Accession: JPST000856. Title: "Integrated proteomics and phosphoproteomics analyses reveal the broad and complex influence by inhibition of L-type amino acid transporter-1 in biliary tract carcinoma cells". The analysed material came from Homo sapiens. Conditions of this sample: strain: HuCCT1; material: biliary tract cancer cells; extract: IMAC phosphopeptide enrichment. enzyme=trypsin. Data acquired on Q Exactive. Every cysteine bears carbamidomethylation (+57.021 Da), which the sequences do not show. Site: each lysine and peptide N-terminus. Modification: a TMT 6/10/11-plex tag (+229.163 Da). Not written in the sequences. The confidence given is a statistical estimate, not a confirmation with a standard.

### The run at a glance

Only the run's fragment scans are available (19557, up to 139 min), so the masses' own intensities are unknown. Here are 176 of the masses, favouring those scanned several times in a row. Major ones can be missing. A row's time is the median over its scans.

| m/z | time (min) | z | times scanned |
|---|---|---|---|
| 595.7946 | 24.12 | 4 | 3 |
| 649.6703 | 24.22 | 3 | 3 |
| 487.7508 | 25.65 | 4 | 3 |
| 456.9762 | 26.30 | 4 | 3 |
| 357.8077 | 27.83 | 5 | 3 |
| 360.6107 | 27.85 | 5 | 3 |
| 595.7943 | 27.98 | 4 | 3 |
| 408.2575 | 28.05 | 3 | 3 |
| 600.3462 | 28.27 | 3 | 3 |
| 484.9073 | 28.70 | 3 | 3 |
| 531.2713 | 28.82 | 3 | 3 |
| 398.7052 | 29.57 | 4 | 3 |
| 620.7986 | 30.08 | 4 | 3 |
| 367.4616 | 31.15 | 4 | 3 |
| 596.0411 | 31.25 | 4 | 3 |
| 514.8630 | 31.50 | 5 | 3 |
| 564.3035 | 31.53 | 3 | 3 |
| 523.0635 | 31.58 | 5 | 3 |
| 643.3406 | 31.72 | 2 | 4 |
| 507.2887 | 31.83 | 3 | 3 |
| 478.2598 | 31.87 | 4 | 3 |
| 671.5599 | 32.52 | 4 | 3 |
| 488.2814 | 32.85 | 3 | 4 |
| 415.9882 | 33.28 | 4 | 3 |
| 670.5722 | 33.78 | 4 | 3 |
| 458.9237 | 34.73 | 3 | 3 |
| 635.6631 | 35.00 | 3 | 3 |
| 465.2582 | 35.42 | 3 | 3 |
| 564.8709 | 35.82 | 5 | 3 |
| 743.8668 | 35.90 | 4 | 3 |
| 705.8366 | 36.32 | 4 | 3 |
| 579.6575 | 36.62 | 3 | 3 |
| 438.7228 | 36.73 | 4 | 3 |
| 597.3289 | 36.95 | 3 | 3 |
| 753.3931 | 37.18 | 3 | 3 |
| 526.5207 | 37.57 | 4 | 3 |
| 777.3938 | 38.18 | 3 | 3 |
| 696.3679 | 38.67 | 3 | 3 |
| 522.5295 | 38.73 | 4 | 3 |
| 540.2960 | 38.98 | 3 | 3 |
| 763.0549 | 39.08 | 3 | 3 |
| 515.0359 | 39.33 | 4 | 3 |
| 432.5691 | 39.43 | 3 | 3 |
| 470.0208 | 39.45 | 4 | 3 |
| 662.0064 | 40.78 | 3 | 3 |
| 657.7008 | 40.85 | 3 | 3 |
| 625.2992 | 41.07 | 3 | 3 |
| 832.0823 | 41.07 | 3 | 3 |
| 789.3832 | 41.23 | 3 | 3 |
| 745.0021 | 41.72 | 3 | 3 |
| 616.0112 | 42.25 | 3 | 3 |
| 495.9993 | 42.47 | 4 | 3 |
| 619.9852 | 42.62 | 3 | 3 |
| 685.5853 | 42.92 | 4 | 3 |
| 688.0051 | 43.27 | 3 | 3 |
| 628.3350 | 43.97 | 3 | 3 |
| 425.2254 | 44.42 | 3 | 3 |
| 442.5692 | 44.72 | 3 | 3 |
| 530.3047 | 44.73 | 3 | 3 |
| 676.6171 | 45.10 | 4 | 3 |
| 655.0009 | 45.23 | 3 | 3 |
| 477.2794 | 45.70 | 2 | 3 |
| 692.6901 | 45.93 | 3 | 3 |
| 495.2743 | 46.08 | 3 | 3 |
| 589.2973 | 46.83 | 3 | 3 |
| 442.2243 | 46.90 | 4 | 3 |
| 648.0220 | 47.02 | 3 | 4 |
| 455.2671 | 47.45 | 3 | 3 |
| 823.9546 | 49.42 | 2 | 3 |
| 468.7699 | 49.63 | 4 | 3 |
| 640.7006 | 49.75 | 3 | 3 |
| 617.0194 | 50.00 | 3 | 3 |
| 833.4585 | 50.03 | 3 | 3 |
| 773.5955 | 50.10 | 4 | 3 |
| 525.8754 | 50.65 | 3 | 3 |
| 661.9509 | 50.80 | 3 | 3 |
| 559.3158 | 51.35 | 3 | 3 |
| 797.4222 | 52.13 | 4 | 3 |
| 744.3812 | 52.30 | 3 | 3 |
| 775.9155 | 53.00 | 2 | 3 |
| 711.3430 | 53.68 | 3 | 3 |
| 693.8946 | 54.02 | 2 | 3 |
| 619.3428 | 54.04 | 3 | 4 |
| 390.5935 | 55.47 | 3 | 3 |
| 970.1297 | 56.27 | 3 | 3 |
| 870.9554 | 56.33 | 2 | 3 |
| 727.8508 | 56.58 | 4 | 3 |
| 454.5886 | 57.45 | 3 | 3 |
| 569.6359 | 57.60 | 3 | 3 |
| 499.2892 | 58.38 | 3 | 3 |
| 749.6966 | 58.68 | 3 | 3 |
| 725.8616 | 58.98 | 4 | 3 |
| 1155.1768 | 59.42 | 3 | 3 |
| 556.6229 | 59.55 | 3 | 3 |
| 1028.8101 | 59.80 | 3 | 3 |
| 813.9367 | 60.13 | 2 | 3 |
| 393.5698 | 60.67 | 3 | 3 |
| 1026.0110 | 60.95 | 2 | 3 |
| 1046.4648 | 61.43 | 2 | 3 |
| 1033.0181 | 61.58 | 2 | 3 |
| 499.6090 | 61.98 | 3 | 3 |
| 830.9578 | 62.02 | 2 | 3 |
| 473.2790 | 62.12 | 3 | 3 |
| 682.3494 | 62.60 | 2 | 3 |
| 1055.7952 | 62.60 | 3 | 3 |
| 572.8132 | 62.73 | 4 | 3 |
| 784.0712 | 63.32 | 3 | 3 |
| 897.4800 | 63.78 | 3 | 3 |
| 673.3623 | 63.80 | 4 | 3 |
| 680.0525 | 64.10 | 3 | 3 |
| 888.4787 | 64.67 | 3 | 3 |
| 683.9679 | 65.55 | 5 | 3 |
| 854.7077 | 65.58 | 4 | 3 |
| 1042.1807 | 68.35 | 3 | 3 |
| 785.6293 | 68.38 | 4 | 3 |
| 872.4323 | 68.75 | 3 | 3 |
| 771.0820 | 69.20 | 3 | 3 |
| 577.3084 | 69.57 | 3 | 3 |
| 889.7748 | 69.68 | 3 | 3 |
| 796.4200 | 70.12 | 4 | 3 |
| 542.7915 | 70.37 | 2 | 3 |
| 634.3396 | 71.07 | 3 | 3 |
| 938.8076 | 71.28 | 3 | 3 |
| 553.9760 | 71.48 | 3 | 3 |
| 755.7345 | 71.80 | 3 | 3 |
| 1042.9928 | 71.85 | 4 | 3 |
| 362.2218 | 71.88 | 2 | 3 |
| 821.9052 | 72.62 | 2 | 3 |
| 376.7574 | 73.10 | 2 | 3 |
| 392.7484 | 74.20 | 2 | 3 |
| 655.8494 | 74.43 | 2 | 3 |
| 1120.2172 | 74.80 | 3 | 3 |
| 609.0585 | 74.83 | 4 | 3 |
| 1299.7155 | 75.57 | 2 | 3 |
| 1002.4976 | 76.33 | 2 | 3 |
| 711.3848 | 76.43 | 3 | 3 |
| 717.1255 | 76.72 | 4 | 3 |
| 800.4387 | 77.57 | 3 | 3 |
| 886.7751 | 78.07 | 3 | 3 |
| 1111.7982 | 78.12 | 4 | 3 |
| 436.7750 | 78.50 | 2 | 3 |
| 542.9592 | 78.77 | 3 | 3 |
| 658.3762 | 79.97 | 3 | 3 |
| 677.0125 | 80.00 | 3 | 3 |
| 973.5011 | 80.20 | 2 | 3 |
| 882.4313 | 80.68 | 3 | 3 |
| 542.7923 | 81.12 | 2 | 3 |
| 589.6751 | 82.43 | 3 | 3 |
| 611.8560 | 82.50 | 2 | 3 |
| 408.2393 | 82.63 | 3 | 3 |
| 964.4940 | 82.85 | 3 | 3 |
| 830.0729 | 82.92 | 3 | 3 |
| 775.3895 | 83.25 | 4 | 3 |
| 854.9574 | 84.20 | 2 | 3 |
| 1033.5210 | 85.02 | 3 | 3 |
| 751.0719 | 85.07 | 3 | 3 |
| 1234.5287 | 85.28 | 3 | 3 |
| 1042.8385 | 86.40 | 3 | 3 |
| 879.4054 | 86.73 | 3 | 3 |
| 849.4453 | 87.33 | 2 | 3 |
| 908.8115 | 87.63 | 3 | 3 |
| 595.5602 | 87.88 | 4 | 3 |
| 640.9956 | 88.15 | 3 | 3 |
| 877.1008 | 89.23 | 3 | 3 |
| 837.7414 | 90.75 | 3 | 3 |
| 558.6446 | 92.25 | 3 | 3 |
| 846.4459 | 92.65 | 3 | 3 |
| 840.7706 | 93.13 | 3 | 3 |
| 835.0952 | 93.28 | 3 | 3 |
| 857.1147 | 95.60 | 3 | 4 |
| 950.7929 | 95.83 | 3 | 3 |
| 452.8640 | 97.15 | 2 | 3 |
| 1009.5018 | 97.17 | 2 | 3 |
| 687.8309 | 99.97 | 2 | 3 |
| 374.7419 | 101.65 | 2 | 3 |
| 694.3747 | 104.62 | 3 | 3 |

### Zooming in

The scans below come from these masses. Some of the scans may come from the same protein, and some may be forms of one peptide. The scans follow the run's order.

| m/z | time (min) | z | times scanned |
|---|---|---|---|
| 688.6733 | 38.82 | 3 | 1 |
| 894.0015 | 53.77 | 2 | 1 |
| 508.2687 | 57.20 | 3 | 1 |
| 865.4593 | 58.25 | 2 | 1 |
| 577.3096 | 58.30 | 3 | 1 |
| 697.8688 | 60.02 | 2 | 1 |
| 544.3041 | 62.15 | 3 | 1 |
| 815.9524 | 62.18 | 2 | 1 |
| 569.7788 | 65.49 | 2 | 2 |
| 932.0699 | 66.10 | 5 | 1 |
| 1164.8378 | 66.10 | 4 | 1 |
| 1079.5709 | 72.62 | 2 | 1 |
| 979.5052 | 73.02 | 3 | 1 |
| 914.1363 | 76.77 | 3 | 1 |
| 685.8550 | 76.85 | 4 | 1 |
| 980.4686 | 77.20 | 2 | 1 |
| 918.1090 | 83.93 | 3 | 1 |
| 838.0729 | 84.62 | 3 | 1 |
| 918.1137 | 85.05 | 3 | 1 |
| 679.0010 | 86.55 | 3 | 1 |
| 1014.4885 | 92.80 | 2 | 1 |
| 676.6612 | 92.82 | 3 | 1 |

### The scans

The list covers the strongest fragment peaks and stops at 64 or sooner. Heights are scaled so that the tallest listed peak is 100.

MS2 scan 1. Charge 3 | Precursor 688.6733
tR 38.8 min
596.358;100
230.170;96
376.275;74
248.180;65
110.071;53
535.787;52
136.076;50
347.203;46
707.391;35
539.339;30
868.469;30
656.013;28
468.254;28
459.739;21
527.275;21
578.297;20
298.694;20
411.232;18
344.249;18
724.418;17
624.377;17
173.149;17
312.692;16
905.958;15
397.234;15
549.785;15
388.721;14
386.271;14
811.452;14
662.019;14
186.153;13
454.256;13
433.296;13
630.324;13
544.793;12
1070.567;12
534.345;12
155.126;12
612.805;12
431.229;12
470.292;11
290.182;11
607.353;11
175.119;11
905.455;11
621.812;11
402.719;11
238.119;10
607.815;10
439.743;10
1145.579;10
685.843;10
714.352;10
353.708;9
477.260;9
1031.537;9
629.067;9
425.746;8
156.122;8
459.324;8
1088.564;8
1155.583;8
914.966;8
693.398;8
Possible peptides:
- RTHS[+79.9663]QGGYGSQGYK | 0.99
Interpreted peaks: y3 (596.36) | tag ion (230.17) | y1 (376.28) | H immonium (110.07) | Y immonium (136.08) | b4-H3PO4++ (347.20) | y4-NH3 (707.39) | y2 (539.34) | y6 (868.47) | parent-H3PO4+++ (656.01) | b7-H3PO4++ (468.25) | b9-H3PO4++ (578.30) | b5-H3PO4++ (411.23) | y4 (724.42) | b3 (624.38) | b3++ (312.69) | b8-H3PO4++ (549.79) | b1 (386.27) | y5 (811.45) | b2-NH3 (470.29) | b3-NH3 (607.35) | b10-H3PO4++ (621.81) | b6-H3PO4++ (439.74) | y9 (1145.58) | b11-H3PO4++ (685.84) | b12-H3PO4++ (714.35) | y7 (1031.54) | a2 (459.32) | y8 (1088.56) | b9-H3PO4 (1155.58) | b4-H3PO4 (693.40)

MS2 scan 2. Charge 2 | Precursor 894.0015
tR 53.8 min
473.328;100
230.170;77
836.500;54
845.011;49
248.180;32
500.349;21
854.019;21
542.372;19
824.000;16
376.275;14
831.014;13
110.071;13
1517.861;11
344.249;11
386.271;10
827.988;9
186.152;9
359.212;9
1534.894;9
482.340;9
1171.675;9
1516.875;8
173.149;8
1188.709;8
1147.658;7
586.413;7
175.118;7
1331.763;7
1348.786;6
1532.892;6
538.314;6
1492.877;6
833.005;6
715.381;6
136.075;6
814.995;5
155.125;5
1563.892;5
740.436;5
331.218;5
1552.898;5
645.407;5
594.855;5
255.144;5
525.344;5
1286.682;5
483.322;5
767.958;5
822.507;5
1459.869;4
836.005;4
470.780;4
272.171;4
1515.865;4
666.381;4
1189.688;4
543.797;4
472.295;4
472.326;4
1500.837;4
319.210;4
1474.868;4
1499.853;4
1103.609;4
Possible peptides:
- RRES[+79.9663]LSYIPK | 0.95
Interpreted peaks: y2 (473.33) | tag ion (230.17) | y5 (836.50) | parent-H3PO4++ (845.01) | b2 (542.37) | y1 (376.28) | b1 (386.27) | y8-H3PO4 (1147.66) | y3 (586.41) | Y immonium (136.08) | b4-H3PO4 (740.44) | b2-NH3 (525.34) | b6-H3PO4++ (470.78) | b7-H3PO4 (1103.61)

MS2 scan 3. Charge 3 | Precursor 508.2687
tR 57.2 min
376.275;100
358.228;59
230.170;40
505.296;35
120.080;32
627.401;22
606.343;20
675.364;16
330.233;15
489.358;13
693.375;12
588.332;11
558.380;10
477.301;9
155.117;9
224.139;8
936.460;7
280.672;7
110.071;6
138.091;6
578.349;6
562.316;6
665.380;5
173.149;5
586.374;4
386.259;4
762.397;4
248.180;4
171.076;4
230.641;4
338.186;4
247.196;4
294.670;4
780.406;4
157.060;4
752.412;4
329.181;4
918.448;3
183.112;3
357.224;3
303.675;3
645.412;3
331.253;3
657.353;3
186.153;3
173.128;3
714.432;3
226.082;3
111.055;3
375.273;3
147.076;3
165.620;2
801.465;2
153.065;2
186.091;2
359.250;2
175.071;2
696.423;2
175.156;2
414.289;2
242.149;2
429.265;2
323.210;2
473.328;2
Possible peptides:
- QFTSSSS[+79.9663]IK | 0.85
- QFTSSS[+79.9663]SIK | 0.15
Localization is not certain.
Interpreted peaks (top candidate): y1 (376.28) | b1 (358.23) | tag ion (230.17) | b2 (505.30) | F immonium (120.08) | b3 (606.34) | b4-H2O (675.36) | a1 (330.23) | y2 (489.36) | b4 (693.38) | b3-H2O (588.33) | y3-H3PO4 (558.38) | a2 (477.30) | b7-H3PO4 (936.46) | a3 (578.35) | a4 (665.38) | b5-H2O (762.40) | b5 (780.41) | internal SS-H2O (157.06) | a5 (752.41) | y4-H3PO4 (645.41) | internal SS-CO (147.08) | y1-NH3 (359.25) | internal SS (175.07) | y4-H3PO4++ (323.21)

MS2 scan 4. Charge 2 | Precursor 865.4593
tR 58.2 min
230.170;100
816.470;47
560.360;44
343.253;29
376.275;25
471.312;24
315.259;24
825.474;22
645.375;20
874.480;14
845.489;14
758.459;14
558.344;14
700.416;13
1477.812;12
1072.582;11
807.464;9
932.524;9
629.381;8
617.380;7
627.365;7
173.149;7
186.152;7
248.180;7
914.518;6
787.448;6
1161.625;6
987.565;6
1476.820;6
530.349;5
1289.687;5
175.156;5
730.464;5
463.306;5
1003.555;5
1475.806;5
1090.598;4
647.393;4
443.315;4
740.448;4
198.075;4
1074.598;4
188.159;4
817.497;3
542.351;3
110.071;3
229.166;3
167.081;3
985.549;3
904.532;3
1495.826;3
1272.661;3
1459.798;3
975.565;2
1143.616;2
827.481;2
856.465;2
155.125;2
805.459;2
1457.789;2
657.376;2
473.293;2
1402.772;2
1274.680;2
Possible peptides:
- IQSSLSSAS[+79.9663]PSK | 0.99
Interpreted peaks: tag ion (230.17) | parent-H3PO4++ (816.47) | y3 (560.36) | b1 (343.25) | y1 (376.28) | b2 (471.31) | a1 (315.26) | b4 (645.38) | y7-H3PO4 (874.48) | b6 (845.49) | b5 (758.46) | b3 (558.34) | y5-H3PO4 (700.42) | b9-H3PO4 (1072.58) | b7 (932.52) | y4-H3PO4 (629.38) | a4 (617.38) | b4-H2O (627.37) | b7-H2O (914.52) | y6-H3PO4 (787.45) | y10-H3PO4 (1161.63) | y8-H3PO4 (987.57) | a3 (530.35) | y11-H3PO4 (1289.69) | a5 (730.46) | y2 (463.31) | b8 (1003.56) | a2 (443.32) | b5-H2O (740.45) | y9-H3PO4 (1074.60) | a6 (817.50) | y3-H2O (542.35) | b8-H2O (985.55) | a7 (904.53) | a8 (975.57) | b6-H2O (827.48)

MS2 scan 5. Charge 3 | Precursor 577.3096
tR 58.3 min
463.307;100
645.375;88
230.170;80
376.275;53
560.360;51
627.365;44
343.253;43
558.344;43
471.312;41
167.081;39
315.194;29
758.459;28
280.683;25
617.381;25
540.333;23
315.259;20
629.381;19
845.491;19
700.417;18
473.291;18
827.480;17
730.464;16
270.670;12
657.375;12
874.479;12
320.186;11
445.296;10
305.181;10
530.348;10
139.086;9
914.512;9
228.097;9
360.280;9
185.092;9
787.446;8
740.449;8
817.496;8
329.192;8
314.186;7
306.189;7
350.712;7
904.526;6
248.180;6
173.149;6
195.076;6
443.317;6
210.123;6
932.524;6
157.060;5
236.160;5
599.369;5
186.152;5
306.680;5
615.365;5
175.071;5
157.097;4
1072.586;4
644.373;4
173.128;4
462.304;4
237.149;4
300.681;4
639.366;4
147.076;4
Same neutral mass as scan 4, in a different charge state and at about the same time. Recurring here: that scan's b3, b4, b5, b6, b7, y1, y2 and y3.
Possible peptides:
- IQSSLSSAS[+79.9663]PSK | 0.99
Interpreted peaks: y2 (463.31) | b4 (645.38) | tag ion (230.17) | y1 (376.28) | y3 (560.36) | b4-H2O (627.37) | b1 (343.25) | b3 (558.34) | b2 (471.31) | internal PS-H2O (167.08) | y4-H3PO4++ (315.19) | b5 (758.46) | y3++ (280.68) | a4 (617.38) | b3-H2O (540.33) | a1 (315.26) | y4-H3PO4 (629.38) | b6 (845.49) | y5-H3PO4 (700.42) | b6-H2O (827.48) | a5 (730.46) | y7-H3PO4 (874.48) | y2-H2O (445.30) | a3 (530.35) | b7-H2O (914.51) | internal PS (185.09) | y6-H3PO4 (787.45) | b5-H2O (740.45) | a6 (817.50) | y5-H3PO4++ (350.71) | a7 (904.53) | a2 (443.32) | b7 (932.52) | internal SS-H2O (157.06) | internal SS (175.07) | internal PS-CO (157.10) | b9-H3PO4 (1072.59) | internal SS-CO (147.08)

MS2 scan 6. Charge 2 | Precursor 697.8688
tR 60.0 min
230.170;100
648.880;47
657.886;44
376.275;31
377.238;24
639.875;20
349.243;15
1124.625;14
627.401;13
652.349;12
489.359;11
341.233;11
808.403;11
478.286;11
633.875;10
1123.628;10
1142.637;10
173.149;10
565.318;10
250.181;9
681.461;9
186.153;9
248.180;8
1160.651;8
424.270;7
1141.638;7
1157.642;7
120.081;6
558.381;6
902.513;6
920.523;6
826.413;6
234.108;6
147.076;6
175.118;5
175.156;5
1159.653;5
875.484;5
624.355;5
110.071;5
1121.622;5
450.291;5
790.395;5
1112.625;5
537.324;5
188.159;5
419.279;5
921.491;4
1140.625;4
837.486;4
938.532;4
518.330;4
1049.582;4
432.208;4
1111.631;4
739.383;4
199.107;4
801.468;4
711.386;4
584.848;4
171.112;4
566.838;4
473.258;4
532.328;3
Relative to scan 3, this peptide measures about 128.06 Da lighter. Shared peaks include scan 3's y1 and y2. Moved by the same mass: that scan's b2 to 377.24 (b1 here), b3 to 478.29 (b2 here), b4 to 565.32 (b3 here), b5 to 652.35 (b4 here).
Possible peptides:
- FTSSSS[+79.9663]IK | 0.95
Interpreted peaks: tag ion (230.17) | parent-H3PO4++ (648.88) | y1 (376.28) | b1 (377.24) | a1 (349.24) | b4 (652.35) | y2 (489.36) | b6-H3PO4 (808.40) | b2 (478.29) | b3 (565.32) | F immonium (120.08) | y3-H3PO4 (558.38) | y7-H3PO4 (920.52) | a4 (624.36) | a2 (450.29) | a3 (537.32) | b7-H3PO4 (921.49) | b5 (739.38) | a5 (711.39)

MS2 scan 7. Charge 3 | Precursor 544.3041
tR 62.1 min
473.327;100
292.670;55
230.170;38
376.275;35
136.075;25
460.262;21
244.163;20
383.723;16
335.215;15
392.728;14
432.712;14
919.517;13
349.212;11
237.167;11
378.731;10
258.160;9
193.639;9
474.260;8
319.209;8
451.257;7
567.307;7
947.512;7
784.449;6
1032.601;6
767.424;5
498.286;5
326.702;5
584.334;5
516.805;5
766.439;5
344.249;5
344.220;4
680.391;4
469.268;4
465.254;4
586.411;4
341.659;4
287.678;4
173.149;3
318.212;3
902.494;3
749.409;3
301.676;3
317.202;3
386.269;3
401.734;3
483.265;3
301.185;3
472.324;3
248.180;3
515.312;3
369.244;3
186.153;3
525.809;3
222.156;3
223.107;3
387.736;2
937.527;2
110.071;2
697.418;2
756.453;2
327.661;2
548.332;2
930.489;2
Compared with scan 2, this peptide measures about 156.10 Da lighter. The peaks in common include that scan's b1, y1, y2 and y3.
Possible peptides:
- RES[+79.9663]LSYIPK | 0.99
Interpreted peaks: y2 (473.33) | b3-H3PO4++ (292.67) | tag ion (230.17) | y1 (376.28) | Y immonium (136.08) | b5-H3PO4++ (392.73) | b5-H2O++ (432.71) | b4-H3PO4++ (349.21) | y2++ (237.17) | b2++ (258.16) | b1++ (193.64) | b6-H3PO4++ (474.26) | b6-H3PO4 (947.51) | b5-H3PO4 (784.45) | b2-NH3 (498.29) | b3-H3PO4 (584.33) | y3 (586.41) | b3++ (341.66) | y6+++ (317.20) | b1 (386.27) | b2 (515.31) | b4-H3PO4 (697.42)

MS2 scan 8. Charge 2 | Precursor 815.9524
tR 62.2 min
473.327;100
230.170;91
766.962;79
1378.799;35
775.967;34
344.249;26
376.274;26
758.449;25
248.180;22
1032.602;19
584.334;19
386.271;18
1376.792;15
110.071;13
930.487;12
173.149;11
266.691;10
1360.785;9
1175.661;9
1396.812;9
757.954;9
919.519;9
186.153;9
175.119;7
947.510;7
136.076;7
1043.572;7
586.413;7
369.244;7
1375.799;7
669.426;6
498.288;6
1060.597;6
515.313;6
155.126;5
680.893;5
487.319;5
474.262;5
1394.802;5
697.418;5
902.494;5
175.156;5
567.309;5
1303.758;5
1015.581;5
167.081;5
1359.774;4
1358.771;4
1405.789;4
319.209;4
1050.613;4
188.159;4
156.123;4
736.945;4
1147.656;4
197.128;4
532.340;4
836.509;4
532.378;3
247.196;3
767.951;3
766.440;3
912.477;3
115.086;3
Same neutral mass as scan 7, in a different charge state and at about the same time. The peaks in common include scan 7's b1, b2, y1, y2 and y3.
Possible peptides:
- RES[+79.9663]LSYIPK | 0.95
Interpreted peaks: y2 (473.33) | tag ion (230.17) | parent-H3PO4++ (766.96) | y1 (376.27) | b3-H3PO4 (584.33) | b1 (386.27) | b6-H3PO4 (947.51) | Y immonium (136.08) | y3 (586.41) | b2-NH3 (498.29) | b7-H3PO4 (1060.60) | b2 (515.31) | a2 (487.32) | b6-H3PO4++ (474.26) | b4-H3PO4 (697.42) | y8-H3PO4 (1147.66) | y5 (836.51)

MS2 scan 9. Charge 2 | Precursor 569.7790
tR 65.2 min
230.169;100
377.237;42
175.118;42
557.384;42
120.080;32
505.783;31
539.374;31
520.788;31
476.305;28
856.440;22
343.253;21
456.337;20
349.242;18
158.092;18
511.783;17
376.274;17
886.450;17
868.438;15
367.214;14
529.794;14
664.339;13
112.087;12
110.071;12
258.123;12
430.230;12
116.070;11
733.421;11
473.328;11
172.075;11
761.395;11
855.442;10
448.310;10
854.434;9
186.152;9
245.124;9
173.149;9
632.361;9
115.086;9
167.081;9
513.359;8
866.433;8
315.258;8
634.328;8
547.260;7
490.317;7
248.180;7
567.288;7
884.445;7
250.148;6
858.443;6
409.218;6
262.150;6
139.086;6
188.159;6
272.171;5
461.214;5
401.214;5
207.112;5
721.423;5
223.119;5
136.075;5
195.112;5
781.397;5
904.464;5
Possible peptides:
- FVSS[+79.9663]FSR | 0.75
- FVS[+79.9663]SFSR | 0.20
Localization is not certain.
Interpreted peaks (top candidate): tag ion (230.17) | b1 (377.24) | y1 (175.12) | F immonium (120.08) | parent-H3PO4++ (520.79) | b2 (476.31) | a1 (349.24) | y1-NH3 (158.09) | y6-H3PO4 (664.34) | R-NH3 immonium (112.09) | a2 (448.31) | y2-NH3 (245.12) | b4-H3PO4 (632.36) | y3 (409.22) | y2 (262.15)

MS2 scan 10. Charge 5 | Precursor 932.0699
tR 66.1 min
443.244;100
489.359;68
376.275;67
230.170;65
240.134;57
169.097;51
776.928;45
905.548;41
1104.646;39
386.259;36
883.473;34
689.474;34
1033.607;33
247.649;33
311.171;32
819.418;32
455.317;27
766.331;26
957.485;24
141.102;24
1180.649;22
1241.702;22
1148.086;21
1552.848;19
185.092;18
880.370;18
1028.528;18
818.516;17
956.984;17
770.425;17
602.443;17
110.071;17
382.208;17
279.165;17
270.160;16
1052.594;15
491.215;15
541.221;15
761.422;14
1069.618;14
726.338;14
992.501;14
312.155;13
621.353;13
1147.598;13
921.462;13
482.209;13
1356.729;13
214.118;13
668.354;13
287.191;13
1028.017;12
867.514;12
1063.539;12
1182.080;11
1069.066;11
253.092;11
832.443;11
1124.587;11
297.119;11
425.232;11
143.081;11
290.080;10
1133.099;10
Possible peptides:
- GSS[+79.9663]PQNTTTPKPSVEGQQPAAAAACEPVDHAQSESILK | 0.80
- GS[+79.9663]SPQNTTTPKPSVEGQQPAAAAACEPVDHAQSESILK | 0.20
Localization is not certain.
Interpreted peaks (top candidate): b3-H3PO4 (443.24) | y2 (489.36) | y1 (376.28) | tag ion (230.17) | internal PAA (240.13) | internal PA (169.10) | y12++ (776.93) | y6 (905.55) | y8 (1104.65) | y4 (689.47) | y7 (1033.61) | internal PAAA (311.17) | b11++ (819.42) | internal PK (455.32) | b5 (766.33) | y15++ isotope (957.49) | internal PA-CO (141.10) | y9 (1241.70) | y12 (1552.85) | internal PS (185.09) | b6 (880.37) | y5 (818.52) | y15++ (956.98) | b11-H3PO4++ (770.43) | y3 (602.44) | H immonium (110.07) | internal PAAAA (382.21) | b3 (541.22) | y16++ (992.50) | internal PVD (312.16) | y9++ (621.35) | y14++ (921.46) | y10 (1356.73) | internal AAA (214.12) | b5-H3PO4 (668.35) | b1 (287.19) | y17++ (1028.02) | internal PKPSVE (867.51) | y18++ (1063.54) | b18++ (1182.08) | b17-H3PO4++ (1069.07) | internal DH (253.09) | y13-H2O++ (832.44) | internal AA (143.08) | internal CE (290.08) | b18-H3PO4++ (1133.10)

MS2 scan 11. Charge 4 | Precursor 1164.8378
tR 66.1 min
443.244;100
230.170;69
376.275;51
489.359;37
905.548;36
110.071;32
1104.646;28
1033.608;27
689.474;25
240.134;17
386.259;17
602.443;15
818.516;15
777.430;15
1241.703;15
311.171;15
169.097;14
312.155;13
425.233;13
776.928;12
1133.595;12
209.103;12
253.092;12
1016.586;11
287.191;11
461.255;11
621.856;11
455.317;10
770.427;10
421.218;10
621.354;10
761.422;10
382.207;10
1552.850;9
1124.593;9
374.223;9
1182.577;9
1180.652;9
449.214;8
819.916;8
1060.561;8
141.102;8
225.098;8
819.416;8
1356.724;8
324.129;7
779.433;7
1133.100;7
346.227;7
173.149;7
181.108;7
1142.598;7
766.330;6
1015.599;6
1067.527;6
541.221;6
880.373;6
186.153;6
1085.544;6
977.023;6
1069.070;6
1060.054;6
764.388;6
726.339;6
Possible peptides:
- GSS[+79.9663]PQNTTTPKPSVEGQQPAAAAACEPVDHAQSESILK | 0.98
Interpreted peaks: b3-H3PO4 (443.24) | tag ion (230.17) | y1 (376.28) | y2 (489.36) | y6 (905.55) | H immonium (110.07) | y8 (1104.65) | y7 (1033.61) | y4 (689.47) | internal PAA (240.13) | y3 (602.44) | y5 (818.52) | y12++ isotope (777.43) | y9 (1241.70) | internal PAAA (311.17) | internal PA (169.10) | internal PVD (312.16) | y12++ (776.93) | b18-H3PO4++ isotope (1133.60) | internal HA (209.10) | internal DH (253.09) | y7-NH3 (1016.59) | b1 (287.19) | y9++ isotope (621.86) | internal PK (455.32) | b11-H3PO4++ (770.43) | y9++ (621.35) | internal PAAAA (382.21) | y12 (1552.85) | b2 (374.22) | internal PVDH (449.21) | b11++ isotope (819.92) | internal PA-CO (141.10) | internal DH-CO (225.10) | b11++ (819.42) | y10 (1356.72) | internal DHA (324.13) | b18-H3PO4++ (1133.10) | a2 (346.23) | internal HA-CO (181.11) | b5 (766.33) | y7-H2O (1015.60) | b3 (541.22) | b6 (880.37) | b9-H3PO4 (1085.54) | b17-H3PO4++ (1069.07)

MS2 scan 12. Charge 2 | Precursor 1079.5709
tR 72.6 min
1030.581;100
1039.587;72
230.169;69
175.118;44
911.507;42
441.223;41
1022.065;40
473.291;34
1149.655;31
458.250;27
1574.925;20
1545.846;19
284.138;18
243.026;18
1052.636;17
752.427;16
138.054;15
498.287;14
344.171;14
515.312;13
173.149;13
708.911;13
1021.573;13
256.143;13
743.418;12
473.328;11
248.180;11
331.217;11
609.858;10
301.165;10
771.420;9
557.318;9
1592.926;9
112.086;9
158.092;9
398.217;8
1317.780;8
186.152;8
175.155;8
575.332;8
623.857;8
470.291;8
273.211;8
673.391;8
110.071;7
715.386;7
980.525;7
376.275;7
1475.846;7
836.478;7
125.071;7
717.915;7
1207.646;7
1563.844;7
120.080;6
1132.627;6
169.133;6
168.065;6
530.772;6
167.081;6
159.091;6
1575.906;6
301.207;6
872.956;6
Possible peptides:
- ERPLQQVS[+79.9663]PVASVPWR | 0.99
Interpreted peaks: parent-H3PO4++ (1030.58) | tag ion (230.17) | y1 (175.12) | y8 (911.51) | y3-NH3 (441.22) | b8-H3PO4 (1149.66) | y3 (458.25) | y14-H3PO4 (1545.85) | internal PW (284.14) | b12-H3PO4++ (752.43) | b2-NH3 (498.29) | y2-NH3 (344.17) | b2 (515.31) | b11-H3PO4++ (708.91) | internal PW-CO (256.14) | a1 (331.22) | y4 (557.32) | R-NH3 immonium (112.09) | y1-NH3 (158.09) | b8-H3PO4++ (575.33) | b9-H3PO4++ (623.86) | b10-H3PO4++ (673.39) | y6 (715.39) | y9-H3PO4 (980.53) | b5-NH3 (836.48) | y11-H3PO4 (1207.65) | W immonium (159.09)

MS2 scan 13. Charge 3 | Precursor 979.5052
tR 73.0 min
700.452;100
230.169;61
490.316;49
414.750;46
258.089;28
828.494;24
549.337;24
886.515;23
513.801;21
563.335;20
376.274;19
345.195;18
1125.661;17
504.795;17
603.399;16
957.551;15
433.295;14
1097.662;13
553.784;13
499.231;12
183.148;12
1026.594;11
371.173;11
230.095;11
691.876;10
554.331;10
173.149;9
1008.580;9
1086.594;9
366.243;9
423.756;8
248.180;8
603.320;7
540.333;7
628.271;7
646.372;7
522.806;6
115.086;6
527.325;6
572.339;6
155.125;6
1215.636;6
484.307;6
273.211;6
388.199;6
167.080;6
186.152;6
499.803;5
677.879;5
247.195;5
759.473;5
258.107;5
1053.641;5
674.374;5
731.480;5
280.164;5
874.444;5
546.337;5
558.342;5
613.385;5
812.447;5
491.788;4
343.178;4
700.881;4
Possible peptides:
- DGKS[+79.9663]PTVPCLQEEAGEPLGGK | 0.90
- DGKSPT[+79.9663]VPCLQEEAGEPLGGK | 0.05
Localization is not certain.
Interpreted peaks (top candidate): y5 (700.45) | tag ion (230.17) | y3 (490.32) | b4-H3PO4++ (414.75) | internal PC (258.09) | b4-H3PO4 (828.49) | y7 (886.52) | b6-H3PO4++ (513.80) | b7-H3PO4++ (563.34) | y1 (376.27) | b1 (345.20) | b7-H3PO4 (1125.66) | y4 (603.40) | y8 (957.55) | y2 (433.30) | b6-H2O++ (553.78) | internal PCLQ (499.23) | b6-H3PO4 (1026.59) | internal PCL (371.17) | internal PC-CO (230.10) | b9-H3PO4++ (691.88) | y9 (1086.59) | b7-H2O++ (603.32) | internal PCLQE (628.27) | y10 (1215.64) | b3 (759.47) | internal QE (258.11) | a3 (731.48) | b11-H3PO4++ (812.45)

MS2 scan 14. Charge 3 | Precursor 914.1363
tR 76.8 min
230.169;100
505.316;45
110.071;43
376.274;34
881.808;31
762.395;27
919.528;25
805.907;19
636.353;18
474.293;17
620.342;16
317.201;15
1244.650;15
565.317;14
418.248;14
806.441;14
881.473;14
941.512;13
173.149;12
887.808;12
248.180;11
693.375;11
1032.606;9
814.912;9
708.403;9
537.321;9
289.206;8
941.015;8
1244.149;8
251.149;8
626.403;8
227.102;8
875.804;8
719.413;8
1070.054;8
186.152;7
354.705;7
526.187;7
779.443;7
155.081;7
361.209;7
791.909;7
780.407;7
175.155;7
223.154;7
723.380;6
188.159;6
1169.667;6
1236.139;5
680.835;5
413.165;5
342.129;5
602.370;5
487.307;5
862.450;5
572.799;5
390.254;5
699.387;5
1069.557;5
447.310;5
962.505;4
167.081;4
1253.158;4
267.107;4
Possible peptides:
- STFAGS[+79.9663]PERESIHILSVDEK | 0.98
Interpreted peaks: tag ion (230.17) | y2 (505.32) | H immonium (110.07) | y1 (376.27) | parent-H3PO4+++ isotope (881.81) | b6-H3PO4 (762.40) | y6 (919.53) | b13-H3PO4++ (805.91) | b4 (636.35) | y3 (620.34) | b1 (317.20) | b3 (565.32) | b2 (418.25) | y5 (806.44) | parent-H3PO4+++ (881.47) | y14++ isotope (941.51) | b5 (693.38) | y7 (1032.61) | a3 (537.32) | a1 (289.21) | y14++ (941.02) | internal IH (251.15) | internal PE (227.10) | y4 (719.41) | b18-H3PO4++ isotope (1070.05) | internal IH-CO (223.15) | y8 (1169.67) | b11-H3PO4++ (680.84) | y2-H2O (487.31) | b14-H3PO4++ (862.45) | b9-H3PO4++ (572.80) | a2 (390.25) | b18-H3PO4++ (1069.56) | b16-H3PO4++ (962.51)

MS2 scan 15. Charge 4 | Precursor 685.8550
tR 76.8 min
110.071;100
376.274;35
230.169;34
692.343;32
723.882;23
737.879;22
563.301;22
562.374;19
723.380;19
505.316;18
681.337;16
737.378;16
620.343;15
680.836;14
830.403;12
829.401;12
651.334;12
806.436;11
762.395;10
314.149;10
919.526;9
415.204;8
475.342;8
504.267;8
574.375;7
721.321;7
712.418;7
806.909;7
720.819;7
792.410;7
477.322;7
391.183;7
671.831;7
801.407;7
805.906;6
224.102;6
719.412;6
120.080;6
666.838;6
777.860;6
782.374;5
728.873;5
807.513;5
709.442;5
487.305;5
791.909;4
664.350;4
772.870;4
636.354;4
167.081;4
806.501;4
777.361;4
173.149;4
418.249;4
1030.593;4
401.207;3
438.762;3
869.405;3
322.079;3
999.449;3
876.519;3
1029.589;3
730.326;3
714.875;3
Same neutral mass as scan 14, at another charge and at about the same time. Recurring here: scan 14's b2, b4, y1, y2, y3, y4, y5 and y6.
Possible peptides:
- STFAGS[+79.9663]PERESIHILSVDEK | 0.85
- STFAGSPERES[+79.9663]IHILSVDEK | 0.15
Localization is not certain.
Interpreted peaks (top candidate): H immonium (110.07) | y1 (376.27) | tag ion (230.17) | b12-H3PO4++ isotope (737.88) | y2 (505.32) | b11-H3PO4++ isotope (681.34) | b12-H3PO4++ (737.38) | y3 (620.34) | b11-H3PO4++ (680.84) | y5 (806.44) | b6-H3PO4 (762.40) | y6 (919.53) | b11-H2O++ isotope (721.32) | b11-H2O++ (720.82) | b13-H3PO4++ (805.91) | y4 (719.41) | F immonium (120.08) | b12-NH3++ (777.86) | y2-H2O (487.31) | b4 (636.35) | b12-H2O++ (777.36) | b2 (418.25) | internal GS[+79.9663]P (322.08)

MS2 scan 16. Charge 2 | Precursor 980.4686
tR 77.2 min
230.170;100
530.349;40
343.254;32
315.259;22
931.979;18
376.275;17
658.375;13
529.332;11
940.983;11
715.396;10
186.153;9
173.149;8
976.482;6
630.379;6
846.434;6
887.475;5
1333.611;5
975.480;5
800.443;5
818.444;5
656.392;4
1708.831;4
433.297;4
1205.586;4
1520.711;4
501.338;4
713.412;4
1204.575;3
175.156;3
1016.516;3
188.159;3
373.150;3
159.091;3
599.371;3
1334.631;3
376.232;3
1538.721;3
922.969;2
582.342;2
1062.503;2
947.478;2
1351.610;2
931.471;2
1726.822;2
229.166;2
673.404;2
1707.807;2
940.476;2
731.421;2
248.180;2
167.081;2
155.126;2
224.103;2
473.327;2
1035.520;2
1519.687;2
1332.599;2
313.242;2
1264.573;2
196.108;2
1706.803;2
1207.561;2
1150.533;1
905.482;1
Possible peptides:
- IWEGMESSGGS[+79.9663]PGK | 0.90
- IWEGMESS[+79.9663]GGSPGK | 0.10
Localization is not certain.
Interpreted peaks (top candidate): tag ion (230.17) | y3 (530.35) | b1 (343.25) | a1 (315.26) | y1 (376.28) | b3 (658.38) | b2 (529.33) | b4 (715.40) | a3 (630.38) | b5 (846.43) | y8-H3PO4 (887.48) | b6 (975.48) | y7-H3PO4 (800.44) | a5 (818.44) | y5-H3PO4 (656.39) | y2 (433.30) | y11-H3PO4 isotope (1205.59) | a2 (501.34) | y6-H3PO4 (713.41) | y11-H3PO4 (1204.58) | y9-H3PO4 (1016.52) | internal WEG (373.15) | W immonium (159.09) | y4-H3PO4 (599.37) | b7 (1062.50) | a6 (947.48) | parent-H3PO4++ (931.47) | b11-H3PO4 (1332.60)

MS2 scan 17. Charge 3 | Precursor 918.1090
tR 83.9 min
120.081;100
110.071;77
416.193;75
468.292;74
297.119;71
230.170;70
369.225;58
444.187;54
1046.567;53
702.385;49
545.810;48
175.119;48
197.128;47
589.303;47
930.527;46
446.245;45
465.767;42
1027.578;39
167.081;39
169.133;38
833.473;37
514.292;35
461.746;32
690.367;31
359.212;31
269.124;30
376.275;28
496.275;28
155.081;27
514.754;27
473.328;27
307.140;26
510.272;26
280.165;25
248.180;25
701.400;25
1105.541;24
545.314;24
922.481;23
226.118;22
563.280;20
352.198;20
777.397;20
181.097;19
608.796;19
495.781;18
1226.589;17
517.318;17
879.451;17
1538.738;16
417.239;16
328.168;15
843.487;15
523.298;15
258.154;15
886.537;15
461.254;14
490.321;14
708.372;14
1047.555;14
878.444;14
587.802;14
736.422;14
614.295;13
Possible peptides:
- ESPFSTSAS[+79.9663]PLLSGSQHFDVPPR | 0.45
- ESPFSTS[+79.9663]ASPLLSGSQHFDVPPR | 0.40
Localization is not certain.
Interpreted peaks (top candidate): F immonium (120.08) | H immonium (110.07) | y4 (468.29) | tag ion (230.17) | y3 (369.23) | y1 (175.12) | b2 (446.25) | b4 (690.37) | b1 (359.21) | b9-H3PO4 (1105.54) | y3-NH3 (352.20) | b5 (777.40) | y11 (1226.59) | b6 (878.44)

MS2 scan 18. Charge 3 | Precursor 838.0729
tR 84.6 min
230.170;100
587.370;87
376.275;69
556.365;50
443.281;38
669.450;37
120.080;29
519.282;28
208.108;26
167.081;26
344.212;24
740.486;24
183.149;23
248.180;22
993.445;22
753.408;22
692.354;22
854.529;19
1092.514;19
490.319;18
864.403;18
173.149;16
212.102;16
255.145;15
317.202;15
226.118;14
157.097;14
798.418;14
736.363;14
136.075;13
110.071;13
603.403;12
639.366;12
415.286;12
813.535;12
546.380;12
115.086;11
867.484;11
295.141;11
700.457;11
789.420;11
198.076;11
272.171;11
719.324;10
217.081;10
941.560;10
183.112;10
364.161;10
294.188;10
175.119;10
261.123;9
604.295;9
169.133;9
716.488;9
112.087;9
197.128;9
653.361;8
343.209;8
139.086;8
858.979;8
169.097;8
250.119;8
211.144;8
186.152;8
Possible peptides:
- NVLLANSSS[+79.9663]PQVEGDFAMAPR | 0.75
- NVLLANSS[+79.9663]SPQVEGDFAMAPR | 0.20
Localization is not certain.
Interpreted peaks (top candidate): tag ion (230.17) | b3 (556.37) | b2 (443.28) | b4 (669.45) | F immonium (120.08) | b1 (344.21) | b5 (740.49) | y9 (993.45) | y6 (692.35) | b6 (854.53) | y10 (1092.51) | y8 (864.40) | y2-NH3 (255.15) | a2 (415.29) | y2 (272.17) | b7 (941.56) | y1 (175.12) | R-NH3 immonium (112.09) | y3 (343.21)

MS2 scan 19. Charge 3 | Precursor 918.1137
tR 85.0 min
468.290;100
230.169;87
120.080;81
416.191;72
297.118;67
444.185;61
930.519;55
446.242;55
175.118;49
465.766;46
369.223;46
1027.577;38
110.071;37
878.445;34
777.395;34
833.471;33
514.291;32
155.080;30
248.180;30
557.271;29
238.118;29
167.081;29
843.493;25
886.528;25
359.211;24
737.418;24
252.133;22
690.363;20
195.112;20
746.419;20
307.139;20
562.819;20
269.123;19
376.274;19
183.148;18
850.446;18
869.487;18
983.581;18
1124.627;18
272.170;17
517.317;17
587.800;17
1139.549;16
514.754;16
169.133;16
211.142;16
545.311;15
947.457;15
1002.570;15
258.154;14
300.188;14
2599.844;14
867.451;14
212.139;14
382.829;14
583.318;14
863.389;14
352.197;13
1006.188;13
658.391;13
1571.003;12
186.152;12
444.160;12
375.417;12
Possible peptides:
- ESPFSTSAS[+79.9663]PLLSGSQHFDVPPR | 0.60
- ESPFSTS[+79.9663]ASPLLSGSQHFDVPPR | 0.20
- ESPFSTSASPLLS[+79.9663]GSQHFDVPPR | 0.15
Localization is not certain.
Interpreted peaks (top candidate): y4 (468.29) | tag ion (230.17) | F immonium (120.08) | b2 (446.24) | y1 (175.12) | y3 (369.22) | H immonium (110.07) | b6 (878.45) | b5 (777.40) | b1 (359.21) | b4 (690.36) | a6 (850.45) | y2 (272.17) | y10 (1139.55) | b7-H2O (947.46) | y5 (583.32) | y3-NH3 (352.20)

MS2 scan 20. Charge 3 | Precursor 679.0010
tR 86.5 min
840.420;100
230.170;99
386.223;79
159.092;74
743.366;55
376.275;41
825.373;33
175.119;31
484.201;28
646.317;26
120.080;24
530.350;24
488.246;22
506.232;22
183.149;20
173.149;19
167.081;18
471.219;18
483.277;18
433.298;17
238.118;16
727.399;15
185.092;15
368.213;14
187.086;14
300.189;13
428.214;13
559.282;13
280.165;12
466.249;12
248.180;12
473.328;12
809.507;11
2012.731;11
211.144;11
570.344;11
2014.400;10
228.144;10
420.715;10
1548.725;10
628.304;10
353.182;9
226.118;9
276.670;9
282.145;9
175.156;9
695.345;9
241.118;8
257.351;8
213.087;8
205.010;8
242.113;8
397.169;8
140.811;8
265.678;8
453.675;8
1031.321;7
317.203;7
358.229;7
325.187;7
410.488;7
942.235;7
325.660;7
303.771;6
Possible peptides:
- SS[+79.9663]PPFWALPPSAPSER | 0.95
Interpreted peaks: y8 (840.42) | tag ion (230.17) | b2-H3PO4 (386.22) | W immonium (159.09) | y7 (743.37) | b5 (825.37) | y1 (175.12) | b2 (484.20) | y6 (646.32) | F immonium (120.08) | y4 (488.25) | internal LP-CO (183.15) | internal PS-H2O (167.08) | y4-NH3 (471.22) | b3-H3PO4 (483.28) | b5-H3PO4 (727.40) | internal PS (185.09) | y5 (559.28) | internal LP (211.14) | y8++ (420.72) | y6-H2O (628.30) | internal PPSA (353.18) | internal PPS (282.15) | b1 (317.20)

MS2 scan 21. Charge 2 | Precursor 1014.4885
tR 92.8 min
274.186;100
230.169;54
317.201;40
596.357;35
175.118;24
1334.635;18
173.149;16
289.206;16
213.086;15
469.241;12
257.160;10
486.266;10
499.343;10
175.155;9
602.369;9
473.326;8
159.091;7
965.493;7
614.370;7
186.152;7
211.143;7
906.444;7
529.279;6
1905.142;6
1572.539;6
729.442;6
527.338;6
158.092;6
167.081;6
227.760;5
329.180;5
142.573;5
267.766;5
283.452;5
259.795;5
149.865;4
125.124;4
Possible peptides:
- SPLS[+79.9663]PTETFSWPDVR | 0.95
Interpreted peaks: y2 (274.19) | tag ion (230.17) | b1 (317.20) | b4-H3PO4 (596.36) | y1 (175.12) | y11 (1334.64) | a1 (289.21) | internal PD (213.09) | y4-NH3 (469.24) | y2-NH3 (257.16) | y4 (486.27) | a3 (499.34) | W immonium (159.09) | parent-H3PO4++ (965.49) | internal PL (211.14) | y7 (906.44) | b3 (527.34) | y1-NH3 (158.09)

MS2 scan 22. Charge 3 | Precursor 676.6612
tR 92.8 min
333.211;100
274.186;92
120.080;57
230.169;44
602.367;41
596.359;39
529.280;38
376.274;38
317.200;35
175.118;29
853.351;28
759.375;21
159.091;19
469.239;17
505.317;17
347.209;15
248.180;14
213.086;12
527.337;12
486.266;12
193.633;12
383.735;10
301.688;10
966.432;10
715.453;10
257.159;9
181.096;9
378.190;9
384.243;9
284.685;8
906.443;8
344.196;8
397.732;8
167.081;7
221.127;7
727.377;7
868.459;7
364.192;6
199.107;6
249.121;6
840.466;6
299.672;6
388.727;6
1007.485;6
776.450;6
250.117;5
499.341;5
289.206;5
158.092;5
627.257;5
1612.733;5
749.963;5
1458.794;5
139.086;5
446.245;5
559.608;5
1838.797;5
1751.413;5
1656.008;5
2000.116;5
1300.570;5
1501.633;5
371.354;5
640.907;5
The same neutral mass as scan 21, in a different charge state and at about the same time. The peaks in common include scan 21's b1, b3, y1, y2, y4 and y7.
Possible peptides:
- SPLS[+79.9663]PTETFSWPDVR | 0.99
Interpreted peaks: y2 (274.19) | F immonium (120.08) | tag ion (230.17) | b4-H3PO4 (596.36) | b1 (317.20) | y1 (175.12) | y6 (759.38) | W immonium (159.09) | y4-NH3 (469.24) | b3 (527.34) | y4 (486.27) | y2-NH3 (257.16) | y7 (906.44) | y8 (1007.49) | a3 (499.34) | a1 (289.21) | y1-NH3 (158.09) | y12 (1501.63)

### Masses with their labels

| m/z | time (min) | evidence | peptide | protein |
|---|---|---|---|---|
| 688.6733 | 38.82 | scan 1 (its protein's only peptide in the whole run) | RTHS[+79.9663]QGGYGSQGYK | FARSA (rests on one peptide) |
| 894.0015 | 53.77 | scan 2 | RRES[+79.9663]LSYIPK | PLEKHG3 |
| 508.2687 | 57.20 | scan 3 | QFTSSSS[+79.9663]IK (site uncertain) | KRT17 (or a close relative), a contaminant |
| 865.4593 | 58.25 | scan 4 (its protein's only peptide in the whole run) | IQSSLSSAS[+79.9663]PSK | OBI1 (rests on one peptide) |
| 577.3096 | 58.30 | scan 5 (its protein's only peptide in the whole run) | IQSSLSSAS[+79.9663]PSK | OBI1 (rests on one peptide) |
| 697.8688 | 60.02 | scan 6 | FTSSSS[+79.9663]IK | KRT17 (or a close relative), a contaminant |
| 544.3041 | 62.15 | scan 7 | RES[+79.9663]LSYIPK | PLEKHG3 |
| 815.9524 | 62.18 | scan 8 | RES[+79.9663]LSYIPK | PLEKHG3 |
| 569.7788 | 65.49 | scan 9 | FVSS[+79.9663]FSR (site uncertain) | PLEKHG3 |
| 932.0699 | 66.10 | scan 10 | GSS[+79.9663]PQNTTTPKPSVEGQQPAAAAACEPVDHAQSESILK (site uncertain) | INF2 |
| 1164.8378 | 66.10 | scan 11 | GSS[+79.9663]PQNTTTPKPSVEGQQPAAAAACEPVDHAQSESILK | INF2 |
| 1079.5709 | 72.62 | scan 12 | ERPLQQVS[+79.9663]PVASVPWR | KIAA1671 |
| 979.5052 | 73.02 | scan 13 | DGKS[+79.9663]PTVPCLQEEAGEPLGGK (site uncertain) | PLEKHG3 |
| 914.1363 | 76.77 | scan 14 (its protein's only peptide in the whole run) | STFAGS[+79.9663]PERESIHILSVDEK | CWF19L2 (rests on one peptide) |
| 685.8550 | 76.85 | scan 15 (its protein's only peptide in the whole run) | STFAGS[+79.9663]PERESIHILSVDEK (site uncertain) | CWF19L2 (rests on one peptide) |
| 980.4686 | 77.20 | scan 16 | IWEGMESSGGS[+79.9663]PGK (site uncertain) | PLEKHG3 |
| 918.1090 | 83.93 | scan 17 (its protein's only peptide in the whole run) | ESPFSTSAS[+79.9663]PLLSGSQHFDVPPR (site uncertain) | XPO1 (rests on one peptide) |
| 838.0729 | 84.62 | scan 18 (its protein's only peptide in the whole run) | NVLLANSSS[+79.9663]PQVEGDFAMAPR (site uncertain) | ANGEL1 (rests on one peptide) |
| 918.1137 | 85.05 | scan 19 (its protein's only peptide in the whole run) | ESPFSTSAS[+79.9663]PLLSGSQHFDVPPR (site uncertain) | XPO1 (rests on one peptide) |
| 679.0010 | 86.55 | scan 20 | SS[+79.9663]PPFWALPPSAPSER | KIAA1671 |
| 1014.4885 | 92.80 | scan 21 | SPLS[+79.9663]PTETFSWPDVR | PLEKHG3 |
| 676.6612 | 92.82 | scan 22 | SPLS[+79.9663]PTETFSWPDVR | PLEKHG3 |

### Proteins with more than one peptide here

- Scans 2, 7, 8, 9, 13, 16, 21 and 22: 6 peptides of Pleckstrin homology domain-containing family G member 3 (PLEKHG3, A1L390). These scans cover residues 609-615, 738-747, 817-830, 959-979 and 1037-1051 of its 1219 residues.
- Scans 3 and 6: 2 peptides of Keratin, type I cytoskeletal 17 (KRT17, Q04695), a common contaminant. These scans cover residues 7-15 of its 432 residues.
- Scans 12 and 20: 2 peptides of Uncharacterized protein KIAA1671 (KIAA1671, Q9BY89). These scans cover residues 1292-1307 and 1481-1496 of its 1806 residues.